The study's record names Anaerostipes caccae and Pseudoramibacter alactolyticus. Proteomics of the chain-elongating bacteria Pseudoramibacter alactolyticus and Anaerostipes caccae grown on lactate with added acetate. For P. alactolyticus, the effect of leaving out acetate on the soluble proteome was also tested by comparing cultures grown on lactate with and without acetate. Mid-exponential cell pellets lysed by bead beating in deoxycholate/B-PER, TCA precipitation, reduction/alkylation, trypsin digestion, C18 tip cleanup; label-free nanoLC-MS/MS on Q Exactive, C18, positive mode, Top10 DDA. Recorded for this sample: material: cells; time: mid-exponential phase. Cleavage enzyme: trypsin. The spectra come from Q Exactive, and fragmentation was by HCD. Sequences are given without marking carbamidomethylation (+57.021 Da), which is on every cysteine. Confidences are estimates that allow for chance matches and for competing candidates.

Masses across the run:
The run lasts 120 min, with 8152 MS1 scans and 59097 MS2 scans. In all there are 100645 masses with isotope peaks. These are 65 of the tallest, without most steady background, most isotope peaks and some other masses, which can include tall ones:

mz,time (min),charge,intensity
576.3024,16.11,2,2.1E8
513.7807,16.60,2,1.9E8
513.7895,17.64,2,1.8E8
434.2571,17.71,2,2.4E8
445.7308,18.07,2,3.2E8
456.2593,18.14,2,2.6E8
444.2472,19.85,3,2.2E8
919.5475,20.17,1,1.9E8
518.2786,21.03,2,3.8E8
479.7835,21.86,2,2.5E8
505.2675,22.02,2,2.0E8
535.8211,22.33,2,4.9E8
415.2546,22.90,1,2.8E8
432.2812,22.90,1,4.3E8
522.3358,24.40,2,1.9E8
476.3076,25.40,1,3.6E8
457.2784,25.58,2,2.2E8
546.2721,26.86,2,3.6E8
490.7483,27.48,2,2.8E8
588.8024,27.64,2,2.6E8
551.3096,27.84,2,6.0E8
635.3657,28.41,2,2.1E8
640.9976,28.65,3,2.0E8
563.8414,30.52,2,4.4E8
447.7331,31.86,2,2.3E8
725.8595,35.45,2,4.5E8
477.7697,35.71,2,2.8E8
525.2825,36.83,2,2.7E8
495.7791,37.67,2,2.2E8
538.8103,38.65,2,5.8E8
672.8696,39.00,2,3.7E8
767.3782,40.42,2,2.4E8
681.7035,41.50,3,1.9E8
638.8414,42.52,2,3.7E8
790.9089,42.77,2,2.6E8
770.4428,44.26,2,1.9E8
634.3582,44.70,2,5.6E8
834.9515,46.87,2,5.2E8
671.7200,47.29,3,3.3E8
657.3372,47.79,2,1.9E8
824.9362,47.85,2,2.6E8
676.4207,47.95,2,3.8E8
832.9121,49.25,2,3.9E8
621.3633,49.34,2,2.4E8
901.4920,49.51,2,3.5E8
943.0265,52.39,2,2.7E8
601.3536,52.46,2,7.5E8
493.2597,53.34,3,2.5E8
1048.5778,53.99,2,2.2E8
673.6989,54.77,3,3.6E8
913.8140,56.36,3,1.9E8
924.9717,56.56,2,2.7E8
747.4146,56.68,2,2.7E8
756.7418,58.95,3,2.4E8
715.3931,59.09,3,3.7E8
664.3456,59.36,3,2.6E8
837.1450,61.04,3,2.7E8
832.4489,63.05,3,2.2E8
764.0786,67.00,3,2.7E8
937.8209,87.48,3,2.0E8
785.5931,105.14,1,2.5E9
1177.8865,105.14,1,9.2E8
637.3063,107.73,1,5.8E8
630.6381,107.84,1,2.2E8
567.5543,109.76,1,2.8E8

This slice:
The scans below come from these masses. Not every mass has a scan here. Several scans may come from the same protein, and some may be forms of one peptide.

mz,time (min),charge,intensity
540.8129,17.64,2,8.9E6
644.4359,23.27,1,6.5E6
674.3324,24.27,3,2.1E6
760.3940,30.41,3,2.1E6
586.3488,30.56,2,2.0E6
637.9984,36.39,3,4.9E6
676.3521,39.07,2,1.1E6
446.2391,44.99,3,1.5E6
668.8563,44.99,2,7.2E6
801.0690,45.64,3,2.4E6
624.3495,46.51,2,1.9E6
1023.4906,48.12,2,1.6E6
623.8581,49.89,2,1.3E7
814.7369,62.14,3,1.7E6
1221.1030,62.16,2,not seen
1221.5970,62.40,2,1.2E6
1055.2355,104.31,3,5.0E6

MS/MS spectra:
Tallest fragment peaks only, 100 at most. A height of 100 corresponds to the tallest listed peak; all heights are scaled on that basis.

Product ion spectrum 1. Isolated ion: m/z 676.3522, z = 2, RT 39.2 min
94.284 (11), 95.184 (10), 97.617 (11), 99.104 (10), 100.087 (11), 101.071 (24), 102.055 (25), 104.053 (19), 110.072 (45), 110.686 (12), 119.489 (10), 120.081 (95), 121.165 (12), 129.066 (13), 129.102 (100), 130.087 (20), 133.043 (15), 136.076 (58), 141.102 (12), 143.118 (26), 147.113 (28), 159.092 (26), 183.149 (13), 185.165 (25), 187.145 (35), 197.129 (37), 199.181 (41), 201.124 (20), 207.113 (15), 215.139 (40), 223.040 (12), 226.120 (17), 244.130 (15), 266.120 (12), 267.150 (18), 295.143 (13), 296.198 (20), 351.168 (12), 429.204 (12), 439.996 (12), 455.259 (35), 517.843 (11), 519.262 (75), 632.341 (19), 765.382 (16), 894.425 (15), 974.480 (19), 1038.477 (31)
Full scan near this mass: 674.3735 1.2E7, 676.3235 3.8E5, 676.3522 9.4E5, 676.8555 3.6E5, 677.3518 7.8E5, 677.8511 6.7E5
Call: LTVSGFDIPAGM(+15.99)K 0.99
From: Phospho-2-dehydro-3-deoxyheptonate aldolase (ANACAC_00937, B0MBZ4, Anaerostipes caccae)
Annotated peaks:
immonium M	104.053
immonium F	120.081
y1-H2O	129.102
y1-NH3	130.087
y1	147.113
a2	187.145
b2-H2O	197.129
b2	215.139
internal-PAG	226.120
internal-VSG	244.130
b3-H2O	296.198
y3	351.168
y5-CH4SO	455.259
y5	519.262
y6	632.341
y8	894.425
y10	1038.477

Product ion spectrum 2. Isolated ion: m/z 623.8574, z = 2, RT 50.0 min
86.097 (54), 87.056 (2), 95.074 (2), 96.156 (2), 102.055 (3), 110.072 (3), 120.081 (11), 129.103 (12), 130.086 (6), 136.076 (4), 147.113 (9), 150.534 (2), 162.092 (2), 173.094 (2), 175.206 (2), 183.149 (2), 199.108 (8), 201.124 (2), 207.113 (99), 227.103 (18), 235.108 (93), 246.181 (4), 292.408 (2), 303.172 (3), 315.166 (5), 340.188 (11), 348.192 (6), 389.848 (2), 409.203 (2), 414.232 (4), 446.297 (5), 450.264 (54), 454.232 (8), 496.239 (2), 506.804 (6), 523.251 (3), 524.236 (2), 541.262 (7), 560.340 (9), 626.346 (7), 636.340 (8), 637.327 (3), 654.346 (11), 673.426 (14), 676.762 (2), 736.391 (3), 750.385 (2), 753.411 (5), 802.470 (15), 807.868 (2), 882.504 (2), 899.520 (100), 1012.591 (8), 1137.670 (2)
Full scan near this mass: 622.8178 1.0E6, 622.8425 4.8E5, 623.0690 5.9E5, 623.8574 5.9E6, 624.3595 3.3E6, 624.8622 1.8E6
Call: SFLPEINSLVK 0.99
From: Phospho-2-dehydro-3-deoxyheptonate aldolase (ANACAC_00937, B0MBZ4, Anaerostipes caccae)
Annotated peaks:
immonium L/I	86.097
immonium N	87.056
immonium E	102.055
immonium F	120.081
y1-H2O	129.103
y1-NH3	130.086
y1	147.113
internal-PE-CO	199.108
internal-SL	201.124
a2	207.113
internal-PE	227.103
b2	235.108
y2	246.181
internal-INS	315.166
internal-LPE	340.188
b3	348.192
internal-NSLV	414.232
y4	446.297
y8++	450.264
internal-PEIN	454.232
y9++	506.804
internal-PEINS	541.262
y5	560.340
internal-PEINSL	654.346
y6	673.426
y7	802.470
y8	899.520

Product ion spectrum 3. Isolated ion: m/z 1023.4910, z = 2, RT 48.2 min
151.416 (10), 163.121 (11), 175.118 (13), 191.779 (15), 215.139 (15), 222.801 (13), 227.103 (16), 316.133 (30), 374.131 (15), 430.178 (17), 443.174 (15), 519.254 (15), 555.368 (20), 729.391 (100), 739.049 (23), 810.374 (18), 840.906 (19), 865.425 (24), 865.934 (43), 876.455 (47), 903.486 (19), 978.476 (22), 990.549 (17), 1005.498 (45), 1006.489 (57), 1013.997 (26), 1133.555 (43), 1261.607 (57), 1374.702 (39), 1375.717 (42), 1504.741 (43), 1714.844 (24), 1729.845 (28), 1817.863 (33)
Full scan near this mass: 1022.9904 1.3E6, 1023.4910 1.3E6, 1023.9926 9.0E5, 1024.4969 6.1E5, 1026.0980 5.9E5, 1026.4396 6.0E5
Call: MPSPEELQQEFPLSGEAR with an M+1 precursor 0.99
From: Phospho-2-dehydro-3-deoxyheptonate aldolase (ANACAC_00937, B0MBZ4, Anaerostipes caccae)
Annotated peaks:
y1	175.118
internal-PE	227.103
b3	316.133
internal-SPEE	443.174
y5	519.254
y7	729.391
y15++	865.425
y15++ iso1	865.934
y8	876.455
y9	1005.498
precursor-H2O++	1013.997
y10	1133.555
y11	1261.607
y12	1374.702
y12 iso1	1375.717
y15	1729.845

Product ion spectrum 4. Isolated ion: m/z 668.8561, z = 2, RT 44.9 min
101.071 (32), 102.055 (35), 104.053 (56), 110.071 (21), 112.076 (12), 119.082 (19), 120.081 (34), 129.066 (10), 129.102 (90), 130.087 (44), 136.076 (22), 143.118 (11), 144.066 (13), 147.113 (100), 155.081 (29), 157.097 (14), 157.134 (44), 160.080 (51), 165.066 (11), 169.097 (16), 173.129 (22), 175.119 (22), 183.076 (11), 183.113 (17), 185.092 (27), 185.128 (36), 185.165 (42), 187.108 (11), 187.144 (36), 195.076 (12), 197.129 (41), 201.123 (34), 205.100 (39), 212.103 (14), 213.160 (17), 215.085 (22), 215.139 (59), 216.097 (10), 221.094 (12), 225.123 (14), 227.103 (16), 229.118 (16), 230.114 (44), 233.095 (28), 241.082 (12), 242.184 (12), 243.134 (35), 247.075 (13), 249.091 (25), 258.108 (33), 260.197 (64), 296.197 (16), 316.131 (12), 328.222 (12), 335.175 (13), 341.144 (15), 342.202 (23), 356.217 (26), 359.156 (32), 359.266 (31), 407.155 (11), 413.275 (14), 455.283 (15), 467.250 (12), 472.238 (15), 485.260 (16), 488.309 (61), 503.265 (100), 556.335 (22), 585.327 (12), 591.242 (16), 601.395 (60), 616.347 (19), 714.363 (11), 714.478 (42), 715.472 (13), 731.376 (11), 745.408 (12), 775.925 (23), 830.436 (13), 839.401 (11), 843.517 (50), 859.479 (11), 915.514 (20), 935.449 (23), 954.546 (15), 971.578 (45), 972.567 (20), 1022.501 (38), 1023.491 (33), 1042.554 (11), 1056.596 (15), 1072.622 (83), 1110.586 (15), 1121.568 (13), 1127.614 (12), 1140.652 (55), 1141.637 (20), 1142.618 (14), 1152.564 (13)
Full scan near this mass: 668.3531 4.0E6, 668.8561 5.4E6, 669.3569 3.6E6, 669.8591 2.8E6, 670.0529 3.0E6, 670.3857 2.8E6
Call: LTVSGFDIPAGMK with an M+1 precursor 0.99
From: Phospho-2-dehydro-3-deoxyheptonate aldolase (ANACAC_00937, B0MBZ4, Anaerostipes caccae)
Annotated peaks:
immonium M	104.053
immonium F	120.081
y1-H2O	129.102
y1-NH3	130.087
y1	147.113
a2	187.144
b2-H2O	197.129
b2	215.139
b3-H2O	296.197
y3	335.175
internal-SGFD	407.155
y5	503.265
y6	616.347
y7	731.376
y10	1022.501
y11	1121.568

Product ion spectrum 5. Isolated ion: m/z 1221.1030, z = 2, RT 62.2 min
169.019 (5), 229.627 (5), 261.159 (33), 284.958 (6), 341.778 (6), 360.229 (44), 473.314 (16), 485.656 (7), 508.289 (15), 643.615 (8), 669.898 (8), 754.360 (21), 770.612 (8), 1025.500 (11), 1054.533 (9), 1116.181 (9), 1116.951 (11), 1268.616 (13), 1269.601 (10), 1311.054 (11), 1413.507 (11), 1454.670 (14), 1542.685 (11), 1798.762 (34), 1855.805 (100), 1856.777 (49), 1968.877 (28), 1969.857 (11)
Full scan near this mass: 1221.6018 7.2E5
Call: FIVIIGPCSADNETAVMDYLGR 0.90
From: Phospho-2-dehydro-3-deoxyheptonate aldolase (ANACAC_00937, B0MBZ4, Anaerostipes caccae)
Annotated peaks:
b2	261.159
b3	360.229
b4	473.314
y4	508.289
y6	754.360
y9	1025.500
y11	1268.616
y13	1454.670
y16	1798.762
y17	1855.805
y18	1968.877

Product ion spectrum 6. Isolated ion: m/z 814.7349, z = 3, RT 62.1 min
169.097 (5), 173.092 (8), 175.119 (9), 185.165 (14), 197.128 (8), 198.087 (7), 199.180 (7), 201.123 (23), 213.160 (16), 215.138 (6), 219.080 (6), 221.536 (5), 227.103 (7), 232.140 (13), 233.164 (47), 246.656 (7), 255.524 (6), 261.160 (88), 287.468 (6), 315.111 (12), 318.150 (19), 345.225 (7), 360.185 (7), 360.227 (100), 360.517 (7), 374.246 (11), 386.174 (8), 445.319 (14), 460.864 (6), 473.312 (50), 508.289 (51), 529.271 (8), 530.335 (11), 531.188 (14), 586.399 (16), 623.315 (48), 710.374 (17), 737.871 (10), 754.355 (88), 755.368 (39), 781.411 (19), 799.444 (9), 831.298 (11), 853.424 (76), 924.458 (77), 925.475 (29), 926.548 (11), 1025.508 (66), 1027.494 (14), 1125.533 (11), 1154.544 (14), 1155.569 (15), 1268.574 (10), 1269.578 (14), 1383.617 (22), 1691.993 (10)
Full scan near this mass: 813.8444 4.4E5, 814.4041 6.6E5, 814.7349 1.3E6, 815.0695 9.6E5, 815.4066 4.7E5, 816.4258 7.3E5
Call: FIVIIGPCSADNETAVMDYLGR with an M+1 precursor 0.95
From: Phospho-2-dehydro-3-deoxyheptonate aldolase (ANACAC_00937, B0MBZ4, Anaerostipes caccae)
Annotated peaks:
internal-TA	173.092
y1	175.119
internal-IV-CO	185.165
internal-IV	213.160
y2	232.140
a2	233.164
b2	261.160
internal-GPC	315.111
y3	345.225
b3	360.227
a4	445.319
b4	473.312
y4	508.289
internal-PCSAD	531.188
b5	586.399
y5	623.315
y6	754.355
y7	853.424
y8	924.458
y9	1025.508
y10	1154.544
y12	1383.617

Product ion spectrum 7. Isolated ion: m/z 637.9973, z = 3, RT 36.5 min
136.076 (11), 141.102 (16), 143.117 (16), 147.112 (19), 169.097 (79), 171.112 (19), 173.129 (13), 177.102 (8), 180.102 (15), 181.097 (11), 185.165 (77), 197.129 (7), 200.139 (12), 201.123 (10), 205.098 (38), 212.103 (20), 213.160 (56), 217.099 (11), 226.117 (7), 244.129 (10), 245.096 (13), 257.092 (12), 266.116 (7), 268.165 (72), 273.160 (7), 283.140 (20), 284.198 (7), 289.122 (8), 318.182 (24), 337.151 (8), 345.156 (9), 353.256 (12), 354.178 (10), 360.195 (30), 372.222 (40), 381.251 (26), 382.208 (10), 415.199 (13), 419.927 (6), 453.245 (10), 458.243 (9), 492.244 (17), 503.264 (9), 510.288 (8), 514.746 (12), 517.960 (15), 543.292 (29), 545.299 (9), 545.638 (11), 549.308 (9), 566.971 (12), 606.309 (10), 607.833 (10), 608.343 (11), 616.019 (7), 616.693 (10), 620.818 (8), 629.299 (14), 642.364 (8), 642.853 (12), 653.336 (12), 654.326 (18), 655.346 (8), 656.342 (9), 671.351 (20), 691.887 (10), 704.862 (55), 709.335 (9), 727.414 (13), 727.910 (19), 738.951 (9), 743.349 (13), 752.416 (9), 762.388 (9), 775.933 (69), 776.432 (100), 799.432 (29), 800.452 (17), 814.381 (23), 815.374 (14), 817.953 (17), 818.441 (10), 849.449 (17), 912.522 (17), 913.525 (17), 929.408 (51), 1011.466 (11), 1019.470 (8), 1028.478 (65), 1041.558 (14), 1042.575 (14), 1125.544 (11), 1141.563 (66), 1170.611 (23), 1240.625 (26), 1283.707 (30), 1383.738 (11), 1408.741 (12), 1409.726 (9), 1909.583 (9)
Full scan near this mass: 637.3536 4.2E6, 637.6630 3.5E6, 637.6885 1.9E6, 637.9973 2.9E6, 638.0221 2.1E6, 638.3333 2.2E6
Call: FGLANPAVIVDANHSNSGK with an M+1 precursor 0.99
From: Phospho-2-dehydro-3-deoxyheptonate aldolase (ANACAC_00937, B0MBZ4, Anaerostipes caccae)
Annotated peaks:
y1	147.112
a2	177.102
b2	205.098
internal-PAV	268.165
y3-H2O	273.160
internal-ANP	283.140
internal-AVI	284.198
b3	318.182
internal-ANPA	354.178
internal-PAVI	381.251
internal-NPAV	382.208
y5	492.244
b5	503.264
y10++	514.746
y12++	620.818
y6	629.299
b7-H2O	653.336
b7-NH3	654.326
y13++	656.342
b7	671.351
y14++	704.862
y7	743.349
b8-H2O	752.416
y8	814.381
y9	929.408
y10-NH3	1011.466
y10	1028.478
y11	1141.563
y12	1240.625
y14	1408.741

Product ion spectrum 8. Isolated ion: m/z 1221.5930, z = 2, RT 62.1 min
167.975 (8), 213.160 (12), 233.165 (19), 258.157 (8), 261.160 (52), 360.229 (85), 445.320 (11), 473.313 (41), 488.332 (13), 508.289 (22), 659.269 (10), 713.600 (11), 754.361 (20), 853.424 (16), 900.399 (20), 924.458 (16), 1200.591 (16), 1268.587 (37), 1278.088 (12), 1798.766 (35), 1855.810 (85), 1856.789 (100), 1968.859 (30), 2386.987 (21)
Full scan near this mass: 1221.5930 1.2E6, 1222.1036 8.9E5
Call: FIVIIGPCSADNETAVMDYLGR with an M+1 precursor 0.90
From: Phospho-2-dehydro-3-deoxyheptonate aldolase (ANACAC_00937, B0MBZ4, Anaerostipes caccae)
Annotated peaks:
internal-IV	213.160
a2	233.165
b2	261.160
b3	360.229
a4	445.320
b4	473.313
y4	508.289
y6	754.361
y7	853.424
y8	924.458
y11	1268.587
y16	1798.766
y17	1855.810
y18	1968.859

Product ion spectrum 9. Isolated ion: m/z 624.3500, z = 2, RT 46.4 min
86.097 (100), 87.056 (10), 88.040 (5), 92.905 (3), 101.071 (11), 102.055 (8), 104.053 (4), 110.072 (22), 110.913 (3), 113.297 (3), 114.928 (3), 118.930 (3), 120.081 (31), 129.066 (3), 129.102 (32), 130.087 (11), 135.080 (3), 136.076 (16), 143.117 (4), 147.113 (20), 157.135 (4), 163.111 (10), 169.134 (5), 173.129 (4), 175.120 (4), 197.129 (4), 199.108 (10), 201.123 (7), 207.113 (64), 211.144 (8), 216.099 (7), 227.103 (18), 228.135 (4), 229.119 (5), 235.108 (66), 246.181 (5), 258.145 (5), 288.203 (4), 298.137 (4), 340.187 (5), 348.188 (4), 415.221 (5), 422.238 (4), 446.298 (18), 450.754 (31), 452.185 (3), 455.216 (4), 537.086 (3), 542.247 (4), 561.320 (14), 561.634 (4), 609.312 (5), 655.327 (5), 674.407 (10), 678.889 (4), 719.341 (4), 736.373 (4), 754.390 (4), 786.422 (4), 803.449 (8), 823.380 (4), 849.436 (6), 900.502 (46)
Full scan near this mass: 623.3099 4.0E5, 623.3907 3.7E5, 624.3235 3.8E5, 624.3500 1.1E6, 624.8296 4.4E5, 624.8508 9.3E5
Compared with scan 2, the neutral mass is about 0.99 Da heavier. The peaks in common include that scan's b2, b3, y1, y2 and y4. Moved by the same mass, divided by the ion's charge: scan 2's y5 to 561.320, y6 to 674.407, y7 to 803.449, y8 to 900.502, y8++ to 450.754.
Call: SFLPEIN(+0.98)SLVK 0.99
From: Phospho-2-dehydro-3-deoxyheptonate aldolase (ANACAC_00937, B0MBZ4, Anaerostipes caccae)
Annotated peaks:
immonium L/I	86.097
immonium E	102.055
immonium F	120.081
y1-H2O	129.102
y1-NH3	130.087
y1	147.113
internal-SL-CO	173.129
internal-PE-CO	199.108
internal-SL	201.123
a2	207.113
internal-LP	211.144
internal-PE	227.103
internal-IN(+0.98)	229.119
b2	235.108
y2	246.181
internal-LPE	340.187
b3	348.188
internal-N(+0.98)SLV	415.221
y4	446.298
y8++	450.754
internal-PEIN(+0.98)	455.216
internal-PEIN(+0.98)S	542.247
y5	561.320
internal-PEIN(+0.98)SL	655.327
y6	674.407
y7-NH3	786.422
y7	803.449
y8	900.502

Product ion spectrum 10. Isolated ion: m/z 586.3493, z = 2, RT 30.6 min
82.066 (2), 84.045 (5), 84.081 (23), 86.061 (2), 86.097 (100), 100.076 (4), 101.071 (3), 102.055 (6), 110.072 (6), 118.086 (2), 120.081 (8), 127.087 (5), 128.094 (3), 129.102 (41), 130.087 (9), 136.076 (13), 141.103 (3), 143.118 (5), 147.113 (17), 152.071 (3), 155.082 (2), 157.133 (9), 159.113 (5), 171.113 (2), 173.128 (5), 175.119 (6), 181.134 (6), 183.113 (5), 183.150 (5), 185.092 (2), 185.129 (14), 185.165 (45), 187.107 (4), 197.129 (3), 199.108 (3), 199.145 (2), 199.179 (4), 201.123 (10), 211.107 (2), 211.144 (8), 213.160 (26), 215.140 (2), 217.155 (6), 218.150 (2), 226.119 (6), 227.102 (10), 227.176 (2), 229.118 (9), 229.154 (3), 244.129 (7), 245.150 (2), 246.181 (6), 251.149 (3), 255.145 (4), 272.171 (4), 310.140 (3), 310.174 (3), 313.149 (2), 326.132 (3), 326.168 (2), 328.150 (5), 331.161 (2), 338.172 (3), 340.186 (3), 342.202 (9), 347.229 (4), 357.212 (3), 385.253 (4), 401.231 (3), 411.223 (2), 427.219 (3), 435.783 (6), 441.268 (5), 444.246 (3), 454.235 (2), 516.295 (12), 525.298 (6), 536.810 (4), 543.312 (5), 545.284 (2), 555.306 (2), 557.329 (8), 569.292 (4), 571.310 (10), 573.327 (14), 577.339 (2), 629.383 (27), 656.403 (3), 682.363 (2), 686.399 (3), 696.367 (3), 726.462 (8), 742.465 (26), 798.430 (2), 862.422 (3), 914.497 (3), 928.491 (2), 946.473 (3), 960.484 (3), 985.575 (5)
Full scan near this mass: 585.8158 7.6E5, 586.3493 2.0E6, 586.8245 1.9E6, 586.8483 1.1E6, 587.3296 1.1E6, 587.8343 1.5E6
Call: VSDKLLMIPR 0.99
From: Phospho-2-dehydro-3-deoxyheptonate aldolase (ANACAC_00937, B0MBZ4, Anaerostipes caccae)
Annotated peaks:
immonium K-NH3	84.081
immonium L/I	86.097
a2	159.113
y1	175.119
b2	187.107
y2-NH3	255.145
y2	272.171
internal-SDK-H2O	313.149
internal-SDK	331.161
internal-DKL	357.212
y3	385.253
y7++	435.783
internal-SDKL	444.246
y4	516.295
b5-H2O	525.298
y9++	536.810
b5	543.312
precursor-H2O++	577.339
y5	629.383
b6	656.403
y6	742.465
y8	985.575

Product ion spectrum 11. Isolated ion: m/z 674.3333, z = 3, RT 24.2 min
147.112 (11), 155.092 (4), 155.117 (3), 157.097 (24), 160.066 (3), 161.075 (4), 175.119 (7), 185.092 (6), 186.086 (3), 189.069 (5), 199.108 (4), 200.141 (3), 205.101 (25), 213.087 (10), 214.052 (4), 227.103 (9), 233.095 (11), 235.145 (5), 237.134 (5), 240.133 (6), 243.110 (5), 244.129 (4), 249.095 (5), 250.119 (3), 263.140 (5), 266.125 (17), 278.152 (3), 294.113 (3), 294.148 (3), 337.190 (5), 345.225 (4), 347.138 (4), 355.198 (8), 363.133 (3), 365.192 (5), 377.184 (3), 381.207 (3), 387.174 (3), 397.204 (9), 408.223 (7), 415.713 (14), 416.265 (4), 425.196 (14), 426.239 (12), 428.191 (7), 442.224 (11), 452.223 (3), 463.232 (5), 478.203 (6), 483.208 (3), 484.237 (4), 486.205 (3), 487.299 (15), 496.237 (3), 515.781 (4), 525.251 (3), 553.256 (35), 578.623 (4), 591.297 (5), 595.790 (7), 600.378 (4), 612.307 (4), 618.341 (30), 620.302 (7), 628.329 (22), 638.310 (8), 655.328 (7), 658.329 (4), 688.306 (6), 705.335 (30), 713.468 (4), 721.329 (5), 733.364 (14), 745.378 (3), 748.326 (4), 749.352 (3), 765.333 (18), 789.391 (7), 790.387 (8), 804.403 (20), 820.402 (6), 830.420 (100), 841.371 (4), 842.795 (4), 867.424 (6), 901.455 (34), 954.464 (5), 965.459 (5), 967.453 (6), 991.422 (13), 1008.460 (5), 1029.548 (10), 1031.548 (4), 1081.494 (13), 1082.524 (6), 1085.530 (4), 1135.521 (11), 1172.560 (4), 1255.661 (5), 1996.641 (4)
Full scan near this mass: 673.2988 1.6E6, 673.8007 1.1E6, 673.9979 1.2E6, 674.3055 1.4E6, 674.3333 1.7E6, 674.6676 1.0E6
Call: GMVHQPDPEKAPDMAAGLR with an M+1 precursor 0.99
From: Phospho-2-dehydro-3-deoxyheptonate aldolase (ANACAC_00937, B0MBZ4, Anaerostipes caccae)
Annotated peaks:
a2	161.075
y1	175.119
internal-PD-CO	185.092
b2	189.069
internal-PE-CO	199.108
internal-KA	200.141
internal-PD	213.087
internal-PE	227.103
internal-VH	237.134
internal-HQ	266.125
internal-PEK-H2O	337.190
y3	345.225
internal-PEK	355.198
internal-VHQ	365.192
a4	397.204
y8++	415.713
y4	416.265
b4	425.196
y9-H2O++	442.224
internal-HQPD	478.203
internal-PDMAA	486.205
y5	487.299
internal-MVHQ	496.237
b5	553.256
b11++	595.790
y6	618.341
y12++	628.329
y7	733.364
b7	765.333
y15-H2O++	789.391
y8	830.420
y9	901.455
b9	991.422
y10	1029.548
b11-H2O	1172.560
y12	1255.661

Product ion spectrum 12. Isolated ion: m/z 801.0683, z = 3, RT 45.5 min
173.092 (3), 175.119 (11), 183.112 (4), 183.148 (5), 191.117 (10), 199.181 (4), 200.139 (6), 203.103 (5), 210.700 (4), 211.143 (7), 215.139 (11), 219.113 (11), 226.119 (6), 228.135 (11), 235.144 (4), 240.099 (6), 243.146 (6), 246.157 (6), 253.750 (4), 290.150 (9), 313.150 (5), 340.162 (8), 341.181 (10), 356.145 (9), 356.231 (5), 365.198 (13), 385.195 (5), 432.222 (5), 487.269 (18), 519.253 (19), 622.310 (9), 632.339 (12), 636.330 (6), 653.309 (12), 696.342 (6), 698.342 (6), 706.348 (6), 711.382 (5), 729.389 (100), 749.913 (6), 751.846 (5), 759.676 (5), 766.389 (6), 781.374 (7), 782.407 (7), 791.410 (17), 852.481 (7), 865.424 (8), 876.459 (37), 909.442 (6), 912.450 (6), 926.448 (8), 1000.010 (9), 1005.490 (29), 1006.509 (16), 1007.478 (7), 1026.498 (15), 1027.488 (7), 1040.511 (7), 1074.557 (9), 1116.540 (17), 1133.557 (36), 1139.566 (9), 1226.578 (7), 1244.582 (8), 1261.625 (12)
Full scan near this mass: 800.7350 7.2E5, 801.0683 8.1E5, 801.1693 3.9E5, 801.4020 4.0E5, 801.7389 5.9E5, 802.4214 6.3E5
Call: INKMPSPEELQQEFPLSGEAR with an M+1 precursor 0.99
From: Phospho-2-dehydro-3-deoxyheptonate aldolase (ANACAC_00937, B0MBZ4, Anaerostipes caccae)
Annotated peaks:
y1	175.119
internal-PL-CO	183.148
a2	200.139
internal-PL	211.143
b2	228.135
internal-NK	243.146
y2	246.157
internal-PEE	356.145
b3	356.231
y7++	365.198
y4	432.222
b4	487.269
y5	519.253
y11-H2O++	622.310
y6	632.339
b12++	698.342
y7-H2O	711.382
y7	729.389
y15++	865.424
y8	876.459
y9	1005.490
b9	1026.498
y10-NH3	1116.540
y10	1133.557
b10	1139.566
y11-NH3	1244.582
y11	1261.625

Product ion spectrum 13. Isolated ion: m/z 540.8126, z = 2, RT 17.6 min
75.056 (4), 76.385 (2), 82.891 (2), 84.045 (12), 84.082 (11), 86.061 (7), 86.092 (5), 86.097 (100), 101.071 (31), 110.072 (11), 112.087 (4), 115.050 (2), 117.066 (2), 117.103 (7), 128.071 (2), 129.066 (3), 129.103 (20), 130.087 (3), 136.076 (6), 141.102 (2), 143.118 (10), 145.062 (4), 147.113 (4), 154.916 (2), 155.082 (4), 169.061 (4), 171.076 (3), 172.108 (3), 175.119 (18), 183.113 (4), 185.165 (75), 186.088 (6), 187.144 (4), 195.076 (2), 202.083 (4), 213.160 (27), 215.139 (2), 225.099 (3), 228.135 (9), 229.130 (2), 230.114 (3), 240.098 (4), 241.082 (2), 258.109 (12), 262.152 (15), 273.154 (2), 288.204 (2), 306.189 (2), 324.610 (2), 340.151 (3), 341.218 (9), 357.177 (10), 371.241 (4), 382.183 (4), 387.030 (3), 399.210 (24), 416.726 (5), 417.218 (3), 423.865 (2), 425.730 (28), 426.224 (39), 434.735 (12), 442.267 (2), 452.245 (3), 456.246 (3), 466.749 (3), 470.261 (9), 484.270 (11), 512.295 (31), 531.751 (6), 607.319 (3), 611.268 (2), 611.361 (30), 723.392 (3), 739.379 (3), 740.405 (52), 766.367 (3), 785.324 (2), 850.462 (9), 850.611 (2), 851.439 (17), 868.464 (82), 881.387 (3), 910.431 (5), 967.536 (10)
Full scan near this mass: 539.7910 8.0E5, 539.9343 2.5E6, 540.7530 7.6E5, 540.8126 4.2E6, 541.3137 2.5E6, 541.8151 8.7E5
Call: IVQEVLHSR 0.99
From: Phospho-2-dehydro-3-deoxyheptonate aldolase (ANACAC_00937, B0MBZ4, Anaerostipes caccae)
Annotated peaks:
immonium E-H2O	84.045
immonium L/I	86.097
immonium Q	101.071
immonium H	110.072
immonium R-NH3	112.087
y1	175.119
a2	185.165
b2	213.160
internal-HS	225.099
internal-VQ	228.135
internal-QE-CO	230.114
internal-QE-H2O	240.098
internal-QE	258.109
y2	262.152
y5++	306.189
b3	341.218
internal-VQE	357.177
y3-NH3	382.183
y3	399.210
y7-H2O++	425.730
y7-NH3++	426.224
y7++	434.735
a4	442.267
b4-H2O	452.245
internal-VQEV	456.246
b4	470.261
y8++	484.270
y4	512.295
y5	611.361
y6	740.405
y7-H2O	850.462
y7-NH3	851.439
y7	868.464
y8	967.536

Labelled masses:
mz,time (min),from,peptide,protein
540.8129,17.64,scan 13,IVQEVLHSR,Phospho-2-dehydro-3-deoxyheptonate aldolase (B0MBZ4)
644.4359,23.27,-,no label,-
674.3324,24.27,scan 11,GMVHQPDPEKAPDMAAGLR with an M+1 precursor,Phospho-2-dehydro-3-deoxyheptonate aldolase (B0MBZ4)
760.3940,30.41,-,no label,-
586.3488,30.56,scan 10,VSDKLLMIPR,Phospho-2-dehydro-3-deoxyheptonate aldolase (B0MBZ4)
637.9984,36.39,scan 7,FGLANPAVIVDANHSNSGK with an M+1 precursor,Phospho-2-dehydro-3-deoxyheptonate aldolase (B0MBZ4)
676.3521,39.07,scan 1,LTVSGFDIPAGM(+15.99)K,Phospho-2-dehydro-3-deoxyheptonate aldolase (B0MBZ4)
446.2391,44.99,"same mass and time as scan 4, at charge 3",LTVSGFDIPAGMK with an M+1 precursor,Phospho-2-dehydro-3-deoxyheptonate aldolase (B0MBZ4)
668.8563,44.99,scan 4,LTVSGFDIPAGMK with an M+1 precursor,Phospho-2-dehydro-3-deoxyheptonate aldolase (B0MBZ4)
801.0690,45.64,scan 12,INKMPSPEELQQEFPLSGEAR with an M+1 precursor,Phospho-2-dehydro-3-deoxyheptonate aldolase (B0MBZ4)
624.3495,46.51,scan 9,SFLPEIN(+0.98)SLVK,Phospho-2-dehydro-3-deoxyheptonate aldolase (B0MBZ4)
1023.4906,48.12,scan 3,MPSPEELQQEFPLSGEAR with an M+1 precursor,Phospho-2-dehydro-3-deoxyheptonate aldolase (B0MBZ4)
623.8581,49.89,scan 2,SFLPEINSLVK,Phospho-2-dehydro-3-deoxyheptonate aldolase (B0MBZ4)
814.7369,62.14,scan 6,FIVIIGPCSADNETAVMDYLGR with an M+1 precursor,Phospho-2-dehydro-3-deoxyheptonate aldolase (B0MBZ4)
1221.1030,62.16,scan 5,FIVIIGPCSADNETAVMDYLGR,Phospho-2-dehydro-3-deoxyheptonate aldolase (B0MBZ4)
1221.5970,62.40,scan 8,FIVIIGPCSADNETAVMDYLGR with an M+1 precursor,Phospho-2-dehydro-3-deoxyheptonate aldolase (B0MBZ4)
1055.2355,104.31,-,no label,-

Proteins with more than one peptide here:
- Scans 1, 2, 3, 4, 5, 6, 7, 8, 9, 10, 11, 12 and 13: 9 peptides of Phospho-2-dehydro-3-deoxyheptonate aldolase (ANACAC_00937, B0MBZ4, Anaerostipes caccae). These scans cover residues 6-26, 47-68, 76-85, 100-118, 169-181, 252-270 and 278-297 of its 342 residues.